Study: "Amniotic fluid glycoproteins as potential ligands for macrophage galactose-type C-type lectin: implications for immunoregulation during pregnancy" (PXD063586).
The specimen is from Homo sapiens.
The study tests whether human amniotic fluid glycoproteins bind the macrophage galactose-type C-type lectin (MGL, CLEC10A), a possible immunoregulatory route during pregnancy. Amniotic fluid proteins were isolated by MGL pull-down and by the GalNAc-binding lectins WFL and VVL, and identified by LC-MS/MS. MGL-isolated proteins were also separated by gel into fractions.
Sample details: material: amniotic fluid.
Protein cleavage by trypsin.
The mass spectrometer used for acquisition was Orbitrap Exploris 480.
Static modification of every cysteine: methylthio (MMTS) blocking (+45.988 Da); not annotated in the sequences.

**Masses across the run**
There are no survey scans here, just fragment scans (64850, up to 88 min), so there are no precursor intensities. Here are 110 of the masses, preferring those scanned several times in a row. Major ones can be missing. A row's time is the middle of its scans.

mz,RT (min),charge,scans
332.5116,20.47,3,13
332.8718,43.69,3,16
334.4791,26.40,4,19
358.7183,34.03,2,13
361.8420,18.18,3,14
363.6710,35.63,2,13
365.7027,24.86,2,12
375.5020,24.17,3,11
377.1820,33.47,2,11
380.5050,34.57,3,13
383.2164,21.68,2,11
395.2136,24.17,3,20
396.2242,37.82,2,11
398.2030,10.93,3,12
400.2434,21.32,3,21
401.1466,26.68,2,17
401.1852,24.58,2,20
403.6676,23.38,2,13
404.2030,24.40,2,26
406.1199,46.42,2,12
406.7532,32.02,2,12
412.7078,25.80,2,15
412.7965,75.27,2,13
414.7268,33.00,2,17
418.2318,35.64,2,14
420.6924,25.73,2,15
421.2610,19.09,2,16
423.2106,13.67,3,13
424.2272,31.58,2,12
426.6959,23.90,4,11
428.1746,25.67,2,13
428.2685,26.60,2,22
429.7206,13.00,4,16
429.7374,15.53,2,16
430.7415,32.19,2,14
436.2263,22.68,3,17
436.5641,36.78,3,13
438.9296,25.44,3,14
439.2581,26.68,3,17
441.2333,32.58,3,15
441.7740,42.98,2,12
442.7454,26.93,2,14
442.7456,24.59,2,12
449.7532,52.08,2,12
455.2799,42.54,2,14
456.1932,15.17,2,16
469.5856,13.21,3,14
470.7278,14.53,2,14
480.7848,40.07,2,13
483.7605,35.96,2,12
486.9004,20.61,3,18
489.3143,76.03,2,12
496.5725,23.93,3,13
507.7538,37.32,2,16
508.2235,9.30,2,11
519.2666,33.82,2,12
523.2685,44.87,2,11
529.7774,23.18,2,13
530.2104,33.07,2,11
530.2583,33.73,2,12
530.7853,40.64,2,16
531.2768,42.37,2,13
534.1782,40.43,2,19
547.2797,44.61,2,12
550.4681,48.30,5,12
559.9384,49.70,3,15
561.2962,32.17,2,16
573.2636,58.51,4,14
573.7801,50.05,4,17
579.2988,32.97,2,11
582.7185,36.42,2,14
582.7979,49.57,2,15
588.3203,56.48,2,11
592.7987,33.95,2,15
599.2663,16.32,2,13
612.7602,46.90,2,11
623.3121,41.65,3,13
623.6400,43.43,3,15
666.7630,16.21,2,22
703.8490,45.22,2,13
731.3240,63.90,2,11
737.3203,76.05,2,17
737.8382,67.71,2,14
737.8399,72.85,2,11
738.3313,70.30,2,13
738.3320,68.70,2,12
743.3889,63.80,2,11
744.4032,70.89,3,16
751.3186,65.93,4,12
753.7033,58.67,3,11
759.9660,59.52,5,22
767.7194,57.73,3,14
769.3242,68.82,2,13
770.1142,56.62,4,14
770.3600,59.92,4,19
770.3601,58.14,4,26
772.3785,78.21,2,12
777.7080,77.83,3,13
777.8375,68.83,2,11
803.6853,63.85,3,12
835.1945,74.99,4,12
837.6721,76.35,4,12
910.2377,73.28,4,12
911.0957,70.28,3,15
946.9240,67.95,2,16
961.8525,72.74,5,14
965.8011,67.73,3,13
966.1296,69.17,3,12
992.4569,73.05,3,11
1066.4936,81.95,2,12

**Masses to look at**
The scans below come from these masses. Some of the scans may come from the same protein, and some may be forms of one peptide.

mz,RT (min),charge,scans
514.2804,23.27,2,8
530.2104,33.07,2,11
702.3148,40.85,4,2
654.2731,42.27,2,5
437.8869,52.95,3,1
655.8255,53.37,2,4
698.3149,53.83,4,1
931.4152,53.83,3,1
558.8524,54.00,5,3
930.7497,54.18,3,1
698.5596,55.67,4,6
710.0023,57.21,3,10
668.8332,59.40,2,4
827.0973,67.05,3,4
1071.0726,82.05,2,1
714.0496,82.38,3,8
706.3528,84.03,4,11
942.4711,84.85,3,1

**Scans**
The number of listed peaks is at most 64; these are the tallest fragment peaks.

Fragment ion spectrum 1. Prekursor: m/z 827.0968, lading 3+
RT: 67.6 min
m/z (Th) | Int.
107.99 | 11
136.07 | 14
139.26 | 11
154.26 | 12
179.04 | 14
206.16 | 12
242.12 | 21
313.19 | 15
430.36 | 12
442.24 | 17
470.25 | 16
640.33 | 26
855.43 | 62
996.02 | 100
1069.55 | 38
Marked peaks:
| m/z | ion |
|---|---|
| 855.43 | y18^2 |
| 996.02 | y21^2 +PLA |
| 1069.55 | y22^2 +F |
| 242.12 | b3 +GPS |
| 470.25 | b5-18 |
| 313.19 | int. AALG |
Proposed peptides:
1. GPSVFPLAPSSKSTSGGTAALGCLVK at M+1, possible

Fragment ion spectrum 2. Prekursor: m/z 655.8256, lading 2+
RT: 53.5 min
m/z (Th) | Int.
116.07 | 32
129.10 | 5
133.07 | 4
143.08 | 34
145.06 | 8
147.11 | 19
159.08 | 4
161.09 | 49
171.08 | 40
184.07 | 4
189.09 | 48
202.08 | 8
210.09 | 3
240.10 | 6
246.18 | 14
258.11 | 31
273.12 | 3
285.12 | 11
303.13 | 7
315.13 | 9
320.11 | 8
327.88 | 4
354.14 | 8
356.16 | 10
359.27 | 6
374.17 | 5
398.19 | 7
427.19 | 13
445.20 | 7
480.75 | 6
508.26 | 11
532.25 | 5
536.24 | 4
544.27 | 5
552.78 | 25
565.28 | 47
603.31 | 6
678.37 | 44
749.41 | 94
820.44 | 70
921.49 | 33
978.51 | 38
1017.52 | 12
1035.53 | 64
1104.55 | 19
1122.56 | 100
Marked peaks:
| m/z | ion |
|---|---|
| 147.11 | y1 +K |
| 246.18 | y2 +V |
| 359.27 | y3 +L |
| 508.26 | y4 +C |
| 565.28 | y5 +G |
| 678.37 | y6 +L |
| 749.41 | y7 +A |
| 820.44 | y8 +A |
| 921.49 | y9 +T |
| 978.51 | y10 +G |
| 1035.53 | y11 +G |
| 1122.56 | y12 +S |
| 189.09 | b2 +ST |
| 129.10 | y1-18 |
| 480.75 | y10-18^2 |
| 1017.52 | y11-18 |
| 1104.55 | y12-18 |
| 552.78 | y12-18^2 |
| 603.31 | y13-18^2 |
| 171.08 | b2-18 |
| 258.11 | b3-18 |
| 315.13 | b4-18 |
| 161.09 | a2 |
| 143.08 | int. AA |
| 145.06 | int. SG |
| 159.08 | int. GT |
| 184.07 | int. SGG-18 |
| 202.08 | int. SGG |
| 303.13 | int. TSGG |
| 320.11 | int. LGC |
Proposed peptides:
1. STSGGTAALGCLVK, confident

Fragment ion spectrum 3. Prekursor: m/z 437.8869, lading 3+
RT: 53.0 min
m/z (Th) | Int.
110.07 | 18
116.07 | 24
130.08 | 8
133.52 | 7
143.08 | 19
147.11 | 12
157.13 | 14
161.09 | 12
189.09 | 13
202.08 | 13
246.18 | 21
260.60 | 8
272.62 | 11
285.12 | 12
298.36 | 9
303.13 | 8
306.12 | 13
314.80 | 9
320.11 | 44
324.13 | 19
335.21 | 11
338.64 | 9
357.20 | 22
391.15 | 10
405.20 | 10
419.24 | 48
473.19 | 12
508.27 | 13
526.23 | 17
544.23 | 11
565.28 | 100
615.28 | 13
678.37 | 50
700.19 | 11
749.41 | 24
Marked peaks:
| m/z | ion |
|---|---|
| 147.11 | y1 +K |
| 246.18 | y2 +V |
| 565.28 | y5 +GCL |
| 678.37 | y6 +L |
| 749.41 | y7 +A |
| 189.09 | b2 +ST |
| 130.08 | y1-17 |
| 544.23 | b7-18 |
| 615.28 | b8-18 |
| 161.09 | a2 |
| 143.08 | int. AA |
| 202.08 | int. SGG |
| 320.11 | int. LGC |
| 391.15 | int. ALGC |
Proposed peptides:
1. STSGGTAALGCLVK at M+1, confident

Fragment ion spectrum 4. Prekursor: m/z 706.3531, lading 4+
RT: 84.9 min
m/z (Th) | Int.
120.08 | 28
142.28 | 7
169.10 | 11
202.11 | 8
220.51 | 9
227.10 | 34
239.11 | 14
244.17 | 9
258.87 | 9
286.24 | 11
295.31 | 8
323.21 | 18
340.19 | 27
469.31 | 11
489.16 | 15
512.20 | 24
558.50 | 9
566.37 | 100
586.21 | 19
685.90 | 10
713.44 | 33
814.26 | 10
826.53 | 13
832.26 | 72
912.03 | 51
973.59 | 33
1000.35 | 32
Marked peaks:
| m/z | ion |
|---|---|
| 244.17 | y2 +PK |
| 469.31 | y4 +PK |
| 566.37 | y5 +P |
| 713.44 | y6 +F |
| 826.53 | y7 +L |
| 973.59 | y8 +F |
| 685.90 | y13^2 |
| 912.03 | y17^2 |
| 239.11 | b2 +TH |
| 489.16 | b4 +TC |
| 586.21 | b5 +P |
| 832.26 | b7 +PC |
| 1000.35 | b9 +PA |
| 814.26 | b7-18 |
| 169.10 | int. PA |
| 227.10 | int. PE |
| 323.21 | int. PPK |
| 340.19 | int. PEL |
| 512.20 | int. PPCPA |
| 120.08 | imm F |
Proposed peptides:
1. THTCPPCPAPELLGGPSVFLFPPKPK, probable

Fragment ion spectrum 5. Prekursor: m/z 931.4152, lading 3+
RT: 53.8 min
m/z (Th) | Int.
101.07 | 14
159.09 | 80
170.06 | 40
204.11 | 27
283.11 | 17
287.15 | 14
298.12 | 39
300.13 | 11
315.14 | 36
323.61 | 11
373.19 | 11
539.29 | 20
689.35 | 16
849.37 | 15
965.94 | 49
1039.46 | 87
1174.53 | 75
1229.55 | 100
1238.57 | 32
Marked peaks:
| m/z | ion |
|---|---|
| 539.29 | y4 |
| 689.35 | y11^2 |
| 965.94 | y16^2 |
| 1039.46 | y17^2 +F |
| 1174.53 | y20^2 +GNV |
| 1238.57 | y21^2 +Q |
| 315.14 | b2 +WQ |
| 1229.55 | y21-18^2 |
| 298.12 | b2-17 |
| 287.15 | a2 |
| 101.07 | imm Q |
| 159.09 | imm W |
Proposed peptides:
1. WQQGNVFSCSVMHEALHNHYTQK at M+2, possible

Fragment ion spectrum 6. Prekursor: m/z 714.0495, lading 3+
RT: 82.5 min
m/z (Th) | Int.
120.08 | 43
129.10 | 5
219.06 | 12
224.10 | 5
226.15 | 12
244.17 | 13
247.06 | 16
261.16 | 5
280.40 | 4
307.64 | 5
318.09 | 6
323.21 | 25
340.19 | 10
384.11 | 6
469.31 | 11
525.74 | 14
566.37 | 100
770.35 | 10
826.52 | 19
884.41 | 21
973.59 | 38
Relative to scan 4, the neutral mass is about 682.26 Da lighter. The peaks in common include that scan's y2, y4, y5, y7 and y8. Shifted by that mass: that scan's b9 to 318.09 (b3 here).
Marked peaks:
| m/z | ion |
|---|---|
| 244.17 | y2 +PK |
| 469.31 | y4 +PK |
| 566.37 | y5 +P |
| 826.52 | y7 +LF |
| 973.59 | y8 +F |
| 247.06 | b2 +CP |
| 318.09 | b3 +A |
| 770.35 | b7 |
| 884.41 | b9 +GG |
| 226.15 | y2-18 |
| 219.06 | a2 |
| 261.16 | int. FL |
| 323.21 | int. PPK |
| 340.19 | int. PEL |
| 120.08 | imm F |
Proposed peptides:
1. CPAPELLGGPSVFLFPPKPK, probable

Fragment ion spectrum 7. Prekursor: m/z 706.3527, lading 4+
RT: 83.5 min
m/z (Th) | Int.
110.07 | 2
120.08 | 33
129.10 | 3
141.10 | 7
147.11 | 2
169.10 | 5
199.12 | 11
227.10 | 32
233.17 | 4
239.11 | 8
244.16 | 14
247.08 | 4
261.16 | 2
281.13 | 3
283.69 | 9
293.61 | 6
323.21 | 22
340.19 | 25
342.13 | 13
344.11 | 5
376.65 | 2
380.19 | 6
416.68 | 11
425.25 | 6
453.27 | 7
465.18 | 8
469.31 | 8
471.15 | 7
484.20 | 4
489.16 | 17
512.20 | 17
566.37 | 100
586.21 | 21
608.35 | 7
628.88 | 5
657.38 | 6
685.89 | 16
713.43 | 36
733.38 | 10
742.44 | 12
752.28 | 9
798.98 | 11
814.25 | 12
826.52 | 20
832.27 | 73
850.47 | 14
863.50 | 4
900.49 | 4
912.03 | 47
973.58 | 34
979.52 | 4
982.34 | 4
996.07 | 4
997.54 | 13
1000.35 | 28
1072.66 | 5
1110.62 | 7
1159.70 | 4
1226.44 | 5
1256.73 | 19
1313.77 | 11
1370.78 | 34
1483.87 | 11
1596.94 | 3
The same precursor as scan 4. Shared peaks include that scan's y2, y4, y5, y6, y7, y8, y13^2 and y17^2.
Marked peaks:
| m/z | ion |
|---|---|
| 147.11 | y1 +K |
| 244.16 | y2 +P |
| 469.31 | y4 +PK |
| 566.37 | y5 +P |
| 283.69 | y5^2 |
| 713.43 | y6 +F |
| 826.52 | y7 +L |
| 973.58 | y8 +F |
| 1072.66 | y9 +V |
| 1159.70 | y10 +S |
| 1256.73 | y11 +P |
| 628.88 | y11^2 |
| 1313.77 | y12 +G |
| 657.38 | y12^2 |
| 1370.78 | y13 +G |
| 685.89 | y13^2 |
| 1483.87 | y14 +L |
| 742.44 | y14^2 |
| 1596.94 | y15 +L |
| 798.98 | y15^2 |
| 863.50 | y16^2 +E |
| 912.03 | y17^2 +P |
| 608.35 | y17^3 |
| 996.07 | y19^2 +PA |
| 239.11 | b2 +TH |
| 489.16 | b4 +TC |
| 586.21 | b5 +P |
| 293.61 | b5^2 |
| 342.13 | b6^2 +P |
| 832.27 | b7 +C |
| 1000.35 | b9 +PA |
| 1226.44 | b11 +PE |
| 129.10 | y1-18 |
| 471.15 | b4-18 |
| 814.25 | b7-18 |
| 982.34 | b9-18 |
| 141.10 | int. PA-28 |
| 169.10 | int. PA |
| 227.10 | int. PE |
| 233.17 | int. FL-28 |
| 261.16 | int. FL |
| 323.21 | int. PPK |
| 340.19 | int. PEL |
| 344.11 | int. CPP |
| 453.27 | int. PELL |
| 512.20 | int. PPCPA |
| 110.07 | imm H |
| 120.08 | imm F |
Proposed peptides:
1. THTCPPCPAPELLGGPSVFLFPPKPK, confident

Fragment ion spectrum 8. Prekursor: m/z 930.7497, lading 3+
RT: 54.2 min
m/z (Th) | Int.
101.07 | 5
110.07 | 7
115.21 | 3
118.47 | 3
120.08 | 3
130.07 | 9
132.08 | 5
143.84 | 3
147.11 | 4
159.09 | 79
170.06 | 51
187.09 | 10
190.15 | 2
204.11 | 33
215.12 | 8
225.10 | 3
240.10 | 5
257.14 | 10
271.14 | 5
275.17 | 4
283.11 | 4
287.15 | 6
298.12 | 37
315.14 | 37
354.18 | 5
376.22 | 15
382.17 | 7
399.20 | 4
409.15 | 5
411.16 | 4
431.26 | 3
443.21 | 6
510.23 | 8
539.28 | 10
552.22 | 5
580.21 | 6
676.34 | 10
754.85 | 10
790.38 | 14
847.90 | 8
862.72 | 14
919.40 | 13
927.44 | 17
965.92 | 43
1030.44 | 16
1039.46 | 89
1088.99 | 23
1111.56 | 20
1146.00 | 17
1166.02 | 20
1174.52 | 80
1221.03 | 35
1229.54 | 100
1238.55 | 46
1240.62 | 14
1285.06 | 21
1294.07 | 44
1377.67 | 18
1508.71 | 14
Marked peaks:
| m/z | ion |
|---|---|
| 147.11 | y1 +K |
| 275.17 | y2 +Q |
| 376.22 | y3 +T |
| 539.28 | y4 +Y |
| 676.34 | y5 +H |
| 790.38 | y6 +N |
| 927.44 | y7 +H |
| 1111.56 | y9 +AL |
| 1240.62 | y10 +E |
| 1377.67 | y11 +H |
| 1508.71 | y12 +M |
| 754.85 | y12^2 |
| 847.90 | y14^2 +SV |
| 965.92 | y16^2 +SC |
| 1039.46 | y17^2 +F |
| 1088.99 | y18^2 +V |
| 1146.00 | y19^2 +N |
| 1174.52 | y20^2 +G |
| 1238.55 | y21^2 +Q |
| 315.14 | b2 +WQ |
| 443.21 | b3 +Q |
| 1030.44 | y17-18^2 |
| 1166.02 | y20-17^2 |
| 1229.54 | y21-18^2 |
| 1294.07 | y22-17^2 |
| 298.12 | b2-17 |
| 287.15 | a2 |
| 271.14 | int. GNV |
| 399.20 | int. QGNV |
| 101.07 | imm Q |
| 110.07 | imm H |
| 120.08 | imm F |
| 159.09 | imm W |
Proposed peptides:
1. WQQGNVFSCSVMHEALHNHYTQK, confident

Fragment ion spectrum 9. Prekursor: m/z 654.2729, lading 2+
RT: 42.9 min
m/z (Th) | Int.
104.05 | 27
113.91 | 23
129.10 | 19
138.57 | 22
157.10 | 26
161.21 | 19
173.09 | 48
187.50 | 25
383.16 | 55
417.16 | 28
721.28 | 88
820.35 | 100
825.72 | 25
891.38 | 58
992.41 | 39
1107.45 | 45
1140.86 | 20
Marked peaks:
| m/z | ion |
|---|---|
| 721.28 | y5 |
| 820.35 | y6 +V |
| 891.38 | y7 +A |
| 992.41 | y8 +T |
| 1107.45 | y9 +D |
| 417.16 | b4 |
| 173.09 | a2 |
Proposed peptides:
1. AEDTAVYYCAR, confident

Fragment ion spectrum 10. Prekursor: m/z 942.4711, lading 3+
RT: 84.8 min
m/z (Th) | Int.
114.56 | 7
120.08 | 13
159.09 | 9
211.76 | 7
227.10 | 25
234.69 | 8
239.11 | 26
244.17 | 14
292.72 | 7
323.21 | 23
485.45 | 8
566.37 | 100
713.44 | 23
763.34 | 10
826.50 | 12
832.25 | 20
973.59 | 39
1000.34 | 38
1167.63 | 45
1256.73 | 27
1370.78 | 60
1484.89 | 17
Marked peaks:
| m/z | ion |
|---|---|
| 244.17 | y2 +PK |
| 566.37 | y5 +PPK |
| 713.44 | y6 +F |
| 973.59 | y8 +FL |
| 1256.73 | y11 +PSV |
| 1370.78 | y13 +GG |
| 1167.63 | y22^2 |
| 239.11 | b2 +TH |
| 832.25 | b7 |
| 1000.34 | b9 +PA |
| 227.10 | int. PE |
| 323.21 | int. PPK |
| 120.08 | imm F |
Proposed peptides:
1. THTCPPCPAPELLGGPSVFLFPPKPK at M+3, probable

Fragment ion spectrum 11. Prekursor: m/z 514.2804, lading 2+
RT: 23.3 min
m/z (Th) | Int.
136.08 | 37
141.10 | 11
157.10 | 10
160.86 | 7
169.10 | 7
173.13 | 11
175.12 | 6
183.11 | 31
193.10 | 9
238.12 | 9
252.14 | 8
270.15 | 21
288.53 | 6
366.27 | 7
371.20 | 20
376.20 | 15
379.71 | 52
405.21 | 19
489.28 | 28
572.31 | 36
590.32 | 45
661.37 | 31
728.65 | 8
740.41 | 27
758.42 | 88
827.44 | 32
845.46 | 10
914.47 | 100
Marked peaks: no ion series assigned
Proposed peptides: none found

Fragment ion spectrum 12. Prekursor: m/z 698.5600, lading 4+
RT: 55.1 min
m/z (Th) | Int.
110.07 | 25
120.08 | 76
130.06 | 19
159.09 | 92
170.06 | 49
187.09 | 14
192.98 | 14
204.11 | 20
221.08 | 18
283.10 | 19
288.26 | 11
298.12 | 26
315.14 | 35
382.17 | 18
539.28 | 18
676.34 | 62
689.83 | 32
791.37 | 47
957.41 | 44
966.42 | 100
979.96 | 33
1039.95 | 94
Relative to scan 8, this peptide measures about 0.98 Da heavier. Shared peaks include scan 8's b2, y4 and y5. Shifted by that mass, divided by the ion's charge: that scan's y6 to 791.37, y16^2 to 966.42, y17^2 to 1039.95.
Marked peaks:
| m/z | ion |
|---|---|
| 539.28 | y4 |
| 676.34 | y5 +H |
| 791.37 | y6 +N[Deamidated] |
| 689.83 | y11^2 |
| 966.42 | y16^2 |
| 1039.95 | y17^2 +F |
| 315.14 | b2 +WQ |
| 957.41 | y16-18^2 |
| 298.12 | b2-17 |
| 110.07 | imm H |
| 120.08 | imm F |
| 159.09 | imm W |
Proposed peptides:
1. WQQGNVFSCSVMHEALHN[Deamidated]HYTQK, probable

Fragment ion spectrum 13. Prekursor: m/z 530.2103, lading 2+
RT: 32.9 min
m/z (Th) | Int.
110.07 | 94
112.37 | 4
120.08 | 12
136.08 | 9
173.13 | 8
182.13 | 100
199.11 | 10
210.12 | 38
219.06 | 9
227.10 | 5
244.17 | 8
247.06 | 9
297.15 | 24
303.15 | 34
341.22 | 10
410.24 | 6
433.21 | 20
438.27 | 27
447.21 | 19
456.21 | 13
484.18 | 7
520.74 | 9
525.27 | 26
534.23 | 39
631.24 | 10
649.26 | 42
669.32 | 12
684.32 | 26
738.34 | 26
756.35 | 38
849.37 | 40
Marked peaks:
| m/z | ion |
|---|---|
| 244.17 | y2 +PK |
| 341.22 | y3 +P |
| 438.27 | y4 +P |
| 247.06 | b2 +CP |
| 219.06 | a2 |
Proposed peptides:
1. CPEPCPPPK, probable

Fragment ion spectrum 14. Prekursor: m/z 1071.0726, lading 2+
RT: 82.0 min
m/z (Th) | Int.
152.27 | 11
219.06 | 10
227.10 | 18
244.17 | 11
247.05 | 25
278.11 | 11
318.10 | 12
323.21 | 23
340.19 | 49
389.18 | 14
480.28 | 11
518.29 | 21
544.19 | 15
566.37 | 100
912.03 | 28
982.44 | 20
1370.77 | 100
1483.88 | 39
Marked peaks:
| m/z | ion |
|---|---|
| 244.17 | y2 +PK |
| 566.37 | y5 +PPK |
| 1483.88 | y14 |
| 912.03 | y17^2 +PEL |
| 318.10 | b3 +CPA |
| 544.19 | b5 +PE |
| 219.06 | a2 |
| 227.10 | int. PE |
| 323.21 | int. PPK |
| 340.19 | int. PEL |
Proposed peptides:
1. CPAPELLGGPSVFLFPPKPK at M+1, probable

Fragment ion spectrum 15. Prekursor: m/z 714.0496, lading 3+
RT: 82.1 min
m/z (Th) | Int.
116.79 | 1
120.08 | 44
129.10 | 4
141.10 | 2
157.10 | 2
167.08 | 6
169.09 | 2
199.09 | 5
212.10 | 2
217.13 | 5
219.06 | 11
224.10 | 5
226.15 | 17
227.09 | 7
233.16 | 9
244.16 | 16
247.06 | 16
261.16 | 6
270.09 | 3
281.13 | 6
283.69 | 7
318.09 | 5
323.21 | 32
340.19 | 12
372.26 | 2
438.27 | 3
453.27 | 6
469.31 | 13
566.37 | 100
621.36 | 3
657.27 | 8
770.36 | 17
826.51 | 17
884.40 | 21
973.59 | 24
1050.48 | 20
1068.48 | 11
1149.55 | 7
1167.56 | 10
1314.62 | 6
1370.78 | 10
Same precursor as scan 6 and at about the same time. Recurring here: scan 6's b3, b7, b9, y2, y4, y5, y7 and y8.
Marked peaks:
| m/z | ion |
|---|---|
| 244.16 | y2 +PK |
| 372.26 | y3 +K |
| 469.31 | y4 +P |
| 566.37 | y5 +P |
| 283.69 | y5^2 |
| 826.51 | y7 +LF |
| 973.59 | y8 +F |
| 1370.78 | y13 |
| 247.06 | b2 +CP |
| 318.09 | b3 +A |
| 657.27 | b6 +PEL |
| 770.36 | b7 +L |
| 884.40 | b9 +GG |
| 1068.48 | b11 +PS |
| 1167.56 | b12 +V |
| 1314.62 | b13 +F |
| 129.10 | y1-18 |
| 1050.48 | b11-18 |
| 1149.55 | b12-18 |
| 219.06 | a2 |
| 212.10 | int. GGP |
| 233.16 | int. FL-28 |
| 261.16 | int. FL |
| 323.21 | int. PPK |
| 340.19 | int. PEL |
| 453.27 | int. PELL |
| 621.36 | int. PAPELL |
| 120.08 | imm F |
Proposed peptides:
1. CPAPELLGGPSVFLFPPKPK, confident

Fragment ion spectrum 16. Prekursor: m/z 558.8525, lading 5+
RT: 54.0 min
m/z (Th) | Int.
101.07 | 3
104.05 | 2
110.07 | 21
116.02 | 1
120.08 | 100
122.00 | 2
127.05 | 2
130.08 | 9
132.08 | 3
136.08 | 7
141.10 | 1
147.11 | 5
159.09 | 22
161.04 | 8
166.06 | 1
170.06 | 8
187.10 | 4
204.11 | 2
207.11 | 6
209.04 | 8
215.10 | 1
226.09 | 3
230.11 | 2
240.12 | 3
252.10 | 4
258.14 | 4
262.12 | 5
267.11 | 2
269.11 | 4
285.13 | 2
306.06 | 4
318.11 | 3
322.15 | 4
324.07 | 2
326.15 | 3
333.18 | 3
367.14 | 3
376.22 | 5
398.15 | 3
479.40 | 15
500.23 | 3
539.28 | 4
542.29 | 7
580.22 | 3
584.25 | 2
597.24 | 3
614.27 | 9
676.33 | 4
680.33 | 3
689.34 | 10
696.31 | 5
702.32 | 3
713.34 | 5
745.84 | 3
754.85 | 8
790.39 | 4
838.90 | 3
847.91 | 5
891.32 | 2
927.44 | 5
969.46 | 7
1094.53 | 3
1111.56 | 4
The same neutral mass as scan 8, in a different charge state and at about the same time. Shared peaks include that scan's y3, y4, y5, y6, y7, y9, y12^2 and y14^2.
Marked peaks:
| m/z | ion |
|---|---|
| 147.11 | y1 +K |
| 376.22 | y3 +TQ |
| 539.28 | y4 +Y |
| 676.33 | y5 +H |
| 790.39 | y6 +N |
| 927.44 | y7 +H |
| 1111.56 | y9 +AL |
| 689.34 | y11^2 +HE |
| 754.85 | y12^2 +M |
| 847.91 | y14^2 +SV |
| 500.23 | b4 |
| 614.27 | b5 +N |
| 713.34 | b6 +V |
| 258.14 | y2-17 |
| 1094.53 | y9-17 |
| 680.33 | y11-18^2 |
| 745.84 | y12-18^2 |
| 838.90 | y14-18^2 |
| 597.24 | b5-17 |
| 696.31 | b6-17 |
| 230.11 | int. TQ |
| 267.11 | int. HE |
| 269.11 | int. MH |
| 306.06 | int. SCS-18 |
| 324.07 | int. SCS |
| 398.15 | int. MHE |
| 101.07 | imm Q |
| 104.05 | imm M |
| 110.07 | imm H |
| 120.08 | imm F |
| 136.08 | imm Y |
| 159.09 | imm W |
Proposed peptides:
1. WQQGNVFSCSVMHEALHNHYTQK, confident

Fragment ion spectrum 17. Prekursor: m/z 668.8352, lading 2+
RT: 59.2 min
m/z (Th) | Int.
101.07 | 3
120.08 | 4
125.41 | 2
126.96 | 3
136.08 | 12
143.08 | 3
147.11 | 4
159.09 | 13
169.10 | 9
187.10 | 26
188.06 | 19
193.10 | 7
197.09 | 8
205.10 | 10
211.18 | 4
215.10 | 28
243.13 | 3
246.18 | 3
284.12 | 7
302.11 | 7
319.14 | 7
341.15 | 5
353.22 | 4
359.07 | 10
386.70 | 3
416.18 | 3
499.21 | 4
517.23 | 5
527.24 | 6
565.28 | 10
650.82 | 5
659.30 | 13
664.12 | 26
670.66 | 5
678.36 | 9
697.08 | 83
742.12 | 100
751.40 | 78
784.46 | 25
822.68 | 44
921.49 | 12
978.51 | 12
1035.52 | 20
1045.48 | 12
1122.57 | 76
Against scan 2, the neutral mass is about 26.02 Da heavier. Shared peaks include that scan's y1, y2, y5, y6, y9, y10, y11 and y12. Shifted by that mass: scan 2's b2 to 215.10.
Marked peaks:
| m/z | ion |
|---|---|
| 147.11 | y1 +K |
| 246.18 | y2 +V |
| 565.28 | y5 +GCL |
| 678.36 | y6 +L |
| 921.49 | y9 +TAA |
| 978.51 | y10 +G |
| 1035.52 | y11 +G |
| 1122.57 | y12 +S |
| 215.10 | b2 +[Delta:H(2)C(2)]-ST |
| 416.18 | b5 +SGG |
| 517.23 | b6 +T |
| 659.30 | b8 +AA |
| 197.09 | b2-18 |
| 284.12 | b3-18 |
| 341.15 | b4-18 |
| 499.21 | b6-18 |
Proposed peptides:
1. [Delta:H(2)C(2)]-STSGGTAALGCLVK, likely

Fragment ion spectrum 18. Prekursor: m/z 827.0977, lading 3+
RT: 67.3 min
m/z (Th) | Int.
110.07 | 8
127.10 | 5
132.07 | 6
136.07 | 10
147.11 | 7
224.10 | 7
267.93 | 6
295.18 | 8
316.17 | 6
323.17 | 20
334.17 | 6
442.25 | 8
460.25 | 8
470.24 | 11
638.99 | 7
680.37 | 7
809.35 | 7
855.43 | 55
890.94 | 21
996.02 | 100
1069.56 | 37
Marked peaks:
| m/z | ion |
|---|---|
| 147.11 | y1 +K |
| 855.43 | y18^2 |
| 890.94 | y19^2 +A |
| 996.02 | y21^2 +PL |
| 1069.56 | y22^2 +F |
| 224.10 | b3-18 |
| 323.17 | b4-18 |
| 470.24 | b5-18 |
| 680.37 | b7-18 |
Proposed peptides:
1. GPSVFPLAPSSKSTSGGTAALGCLVK at M+1, possible

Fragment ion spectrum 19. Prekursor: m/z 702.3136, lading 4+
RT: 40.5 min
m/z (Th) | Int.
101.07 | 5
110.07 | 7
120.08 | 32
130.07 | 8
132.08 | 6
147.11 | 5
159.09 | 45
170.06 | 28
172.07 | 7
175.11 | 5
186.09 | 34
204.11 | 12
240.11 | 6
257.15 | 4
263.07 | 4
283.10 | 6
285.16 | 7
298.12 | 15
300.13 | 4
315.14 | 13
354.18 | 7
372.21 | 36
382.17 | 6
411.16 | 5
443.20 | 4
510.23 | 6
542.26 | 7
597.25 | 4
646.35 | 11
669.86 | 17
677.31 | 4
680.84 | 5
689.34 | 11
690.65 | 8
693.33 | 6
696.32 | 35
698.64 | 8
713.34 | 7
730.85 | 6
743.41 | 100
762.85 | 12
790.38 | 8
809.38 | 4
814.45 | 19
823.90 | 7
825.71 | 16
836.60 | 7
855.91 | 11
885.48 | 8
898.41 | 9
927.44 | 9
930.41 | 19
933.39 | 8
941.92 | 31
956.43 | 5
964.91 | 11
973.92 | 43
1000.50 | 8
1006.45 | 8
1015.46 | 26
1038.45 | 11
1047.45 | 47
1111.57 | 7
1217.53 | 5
Against scan 8, this peptide measures about 16.00 Da heavier. The peaks in common include that scan's b2, b3, y1, y6, y7 and y9. Moved by the same mass, divided by the ion's charge: scan 8's y12^2 to 762.85, y14^2 to 855.91, y16^2 to 973.92, y17^2 to 1047.45.
Marked peaks:
| m/z | ion |
|---|---|
| 147.11 | y1 +K |
| 790.38 | y6 |
| 927.44 | y7 +H |
| 1111.57 | y9 +AL |
| 689.34 | y11^2 +HE |
| 762.85 | y12^2 +M[Oxidation] |
| 855.91 | y14^2 +SV |
| 930.41 | y15^2 +C |
| 973.92 | y16^2 +S |
| 1047.45 | y17^2 +F |
| 698.64 | y17^3 |
| 315.14 | b2 +WQ |
| 443.20 | b3 +Q |
| 713.34 | b6 +GNV |
| 730.85 | y12-64^2 |
| 823.90 | y14-64^2 |
| 898.41 | y15-64^2 |
| 941.92 | y16-64^2 |
| 964.91 | y16-18^2 |
| 1015.46 | y17-64^2 |
| 1038.45 | y17-18^2 |
| 298.12 | b2-17 |
| 172.07 | int. GN |
| 300.13 | int. QGN |
| 101.07 | imm Q |
| 110.07 | imm H |
| 120.08 | imm F |
| 159.09 | imm W |
Proposed peptides:
1. WQQGNVFSCSVM[Oxidation]HEALHNHYTQK, confident

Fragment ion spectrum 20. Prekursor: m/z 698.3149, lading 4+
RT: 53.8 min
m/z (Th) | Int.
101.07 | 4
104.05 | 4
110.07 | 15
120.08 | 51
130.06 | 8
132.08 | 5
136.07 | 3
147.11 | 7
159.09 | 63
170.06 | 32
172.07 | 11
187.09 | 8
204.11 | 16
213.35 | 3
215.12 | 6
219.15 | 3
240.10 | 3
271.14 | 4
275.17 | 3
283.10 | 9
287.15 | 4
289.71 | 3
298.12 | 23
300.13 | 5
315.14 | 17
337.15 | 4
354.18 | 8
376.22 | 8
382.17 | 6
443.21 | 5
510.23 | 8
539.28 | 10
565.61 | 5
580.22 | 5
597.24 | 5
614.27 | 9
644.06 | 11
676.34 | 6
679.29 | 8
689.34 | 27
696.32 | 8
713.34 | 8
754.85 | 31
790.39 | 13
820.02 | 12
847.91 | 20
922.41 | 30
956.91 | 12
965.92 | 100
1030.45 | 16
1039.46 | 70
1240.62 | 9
Same neutral mass as scan 8, at another charge and at about the same time. Shared peaks include scan 8's y4, y5, y6, y10, y12^2, y14^2, y16^2 and y17^2.
Marked peaks:
| m/z | ion |
|---|---|
| 147.11 | y1 +K |
| 275.17 | y2 +Q |
| 376.22 | y3 +T |
| 539.28 | y4 +Y |
| 676.34 | y5 +H |
| 790.39 | y6 +N |
| 1240.62 | y10 |
| 689.34 | y11^2 +H |
| 754.85 | y12^2 +M |
| 847.91 | y14^2 +SV |
| 565.61 | y14^3 |
| 922.41 | y15^2 +C |
| 965.92 | y16^2 +S |
| 1039.46 | y17^2 +F |
| 315.14 | b2 +WQ |
| 443.21 | b3 +Q |
| 614.27 | b5 +GN |
| 713.34 | b6 +V |
| 956.91 | y16-18^2 |
| 1030.45 | y17-18^2 |
| 298.12 | b2-17 |
| 597.24 | b5-17 |
| 696.32 | b6-17 |
| 287.15 | a2 |
| 172.07 | int. GN |
| 271.14 | int. GNV |
| 300.13 | int. QGN |
| 101.07 | imm Q |
| 104.05 | imm M |
| 110.07 | imm H |
| 120.08 | imm F |
| 136.07 | imm Y |
| 159.09 | imm W |
Proposed peptides:
1. WQQGNVFSCSVMHEALHNHYTQK, confident

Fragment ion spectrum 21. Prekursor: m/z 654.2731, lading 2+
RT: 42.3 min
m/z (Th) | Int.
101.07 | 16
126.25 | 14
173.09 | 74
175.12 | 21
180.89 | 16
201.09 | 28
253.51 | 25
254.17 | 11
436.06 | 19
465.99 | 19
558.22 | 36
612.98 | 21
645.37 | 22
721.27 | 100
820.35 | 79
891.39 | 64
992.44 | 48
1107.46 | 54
The same precursor as scan 9. Recurring here: that scan's y5, y6, y7 and y9.
Marked peaks:
| m/z | ion |
|---|---|
| 175.12 | y1 +R |
| 558.22 | y4 +YCA |
| 721.27 | y5 +Y |
| 820.35 | y6 +V |
| 891.39 | y7 +A |
| 992.44 | y8 +T |
| 1107.46 | y9 +D |
| 201.09 | b2 +AE |
| 173.09 | a2 |
Proposed peptides:
1. AEDTAVYYCAR, confident

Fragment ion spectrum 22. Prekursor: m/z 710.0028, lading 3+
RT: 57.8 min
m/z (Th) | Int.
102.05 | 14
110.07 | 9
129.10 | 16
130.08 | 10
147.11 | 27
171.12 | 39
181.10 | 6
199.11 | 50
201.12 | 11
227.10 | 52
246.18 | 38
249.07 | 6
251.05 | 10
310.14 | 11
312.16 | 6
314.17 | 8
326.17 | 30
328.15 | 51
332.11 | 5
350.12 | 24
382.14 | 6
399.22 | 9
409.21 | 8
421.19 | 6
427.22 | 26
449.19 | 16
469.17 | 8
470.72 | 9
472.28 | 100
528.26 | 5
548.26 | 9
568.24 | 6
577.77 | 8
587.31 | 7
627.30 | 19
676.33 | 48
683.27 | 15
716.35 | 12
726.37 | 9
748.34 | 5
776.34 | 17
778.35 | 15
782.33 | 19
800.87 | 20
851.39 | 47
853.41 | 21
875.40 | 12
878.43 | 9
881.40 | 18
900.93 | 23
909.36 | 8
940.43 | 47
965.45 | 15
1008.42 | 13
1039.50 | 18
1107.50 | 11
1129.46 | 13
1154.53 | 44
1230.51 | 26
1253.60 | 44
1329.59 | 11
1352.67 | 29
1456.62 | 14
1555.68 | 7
Marked peaks:
| m/z | ion |
|---|---|
| 147.11 | y1 +K |
| 246.18 | y2 +V |
| 472.28 | y4 +PE |
| 587.31 | y5 +D |
| 716.35 | y6 +E |
| 853.41 | y7 +H |
| 940.43 | y8 +S |
| 470.72 | y8^2 |
| 1039.50 | y9 +V |
| 1154.53 | y10 +D |
| 577.77 | y10^2 |
| 1253.60 | y11 +V |
| 627.30 | y11^2 |
| 1352.67 | y12 +V |
| 726.37 | y13^2 +V |
| 800.87 | y14^2 +C |
| 851.39 | y15^2 +T |
| 900.93 | y16^2 +V |
| 965.45 | y17^2 +E |
| 199.11 | b2 +TP |
| 328.15 | b3 +E |
| 427.22 | b4 +V |
| 528.26 | b5 +T |
| 776.34 | b7 +CV |
| 875.40 | b8 +V |
| 181.10 | b2-18 |
| 310.14 | b3-18 |
| 409.21 | b4-18 |
| 171.12 | a2 |
| 399.22 | a4 |
| 748.34 | a7 |
| 201.12 | int. VT |
| 227.10 | int. PE |
| 249.07 | int. CV |
| 251.05 | int. TC |
| 314.17 | int. VVD |
| 326.17 | int. PEV |
| 332.11 | int. VTC-18 |
| 350.12 | int. VTC |
| 382.14 | int. HED |
| 449.19 | int. VTCV |
| 469.17 | int. SHED |
| 102.05 | imm E |
| 110.07 | imm H |
Proposed peptides:
1. TPEVTCVVVDVSHEDPEVK, confident

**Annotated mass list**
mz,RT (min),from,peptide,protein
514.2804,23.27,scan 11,unknown,-
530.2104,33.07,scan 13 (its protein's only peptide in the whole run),CPEPCPPPK,SPRR2F (or a close relative) (rests on one peptide)
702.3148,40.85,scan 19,WQQGNVFSCSVM[Oxidation]HEALHNHYTQK,Immunoglobulin gamma-1 heavy chain (P0DOX5) (or a close relative)
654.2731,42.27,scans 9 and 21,AEDTAVYYCAR,Immunoglobulin alpha-2 heavy chain (P0DOX2) (or a close relative)
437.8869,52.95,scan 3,STSGGTAALGCLVK at M+1,Immunoglobulin gamma-1 heavy chain (P0DOX5) (or a close relative)
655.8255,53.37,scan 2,STSGGTAALGCLVK,Immunoglobulin gamma-1 heavy chain (P0DOX5) (or a close relative)
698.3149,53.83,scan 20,WQQGNVFSCSVMHEALHNHYTQK,Immunoglobulin gamma-1 heavy chain (P0DOX5) (or a close relative)
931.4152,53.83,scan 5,WQQGNVFSCSVMHEALHNHYTQK at M+2 (uncertain),"Immunoglobulin gamma-1 heavy chain (P0DOX5) (or a close relative), if the peptide is right"
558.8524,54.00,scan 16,WQQGNVFSCSVMHEALHNHYTQK,Immunoglobulin gamma-1 heavy chain (P0DOX5) (or a close relative)
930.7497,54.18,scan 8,WQQGNVFSCSVMHEALHNHYTQK,Immunoglobulin gamma-1 heavy chain (P0DOX5) (or a close relative)
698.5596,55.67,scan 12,WQQGNVFSCSVMHEALHN[Deamidated]HYTQK,Immunoglobulin gamma-1 heavy chain (P0DOX5) (or a close relative)
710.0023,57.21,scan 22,TPEVTCVVVDVSHEDPEVK,Immunoglobulin gamma-1 heavy chain (P0DOX5) (or a close relative)
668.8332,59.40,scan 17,[Delta:H(2)C(2)]-STSGGTAALGCLVK (uncertain),"Immunoglobulin gamma-1 heavy chain (P0DOX5) (or a close relative), if the peptide is right"
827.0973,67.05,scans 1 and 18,GPSVFPLAPSSKSTSGGTAALGCLVK at M+1 (uncertain),"Immunoglobulin gamma-1 heavy chain (P0DOX5) (or a close relative), if the peptide is right"
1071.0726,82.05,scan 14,CPAPELLGGPSVFLFPPKPK at M+1,Immunoglobulin gamma-1 heavy chain (P0DOX5) (or a close relative)
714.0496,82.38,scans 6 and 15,CPAPELLGGPSVFLFPPKPK,Immunoglobulin gamma-1 heavy chain (P0DOX5) (or a close relative)
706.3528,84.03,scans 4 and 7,THTCPPCPAPELLGGPSVFLFPPKPK,Immunoglobulin gamma-1 heavy chain (P0DOX5) (or a close relative)
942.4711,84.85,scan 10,THTCPPCPAPELLGGPSVFLFPPKPK at M+3,Immunoglobulin gamma-1 heavy chain (P0DOX5) (or a close relative)

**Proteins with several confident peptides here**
- Scans 2, 3, 4, 6, 7, 8, 10, 12, 14, 15, 16, 19, 20 and 22: 5 peptides of Immunoglobulin gamma-1 heavy chain (P0DOX5). These scans cover residues 136-149, 225-250, 258-276 and 419-441 of its 449 residues. Each could also come from a close relative. Scans 1, 5, 17 and 18 may belong here too.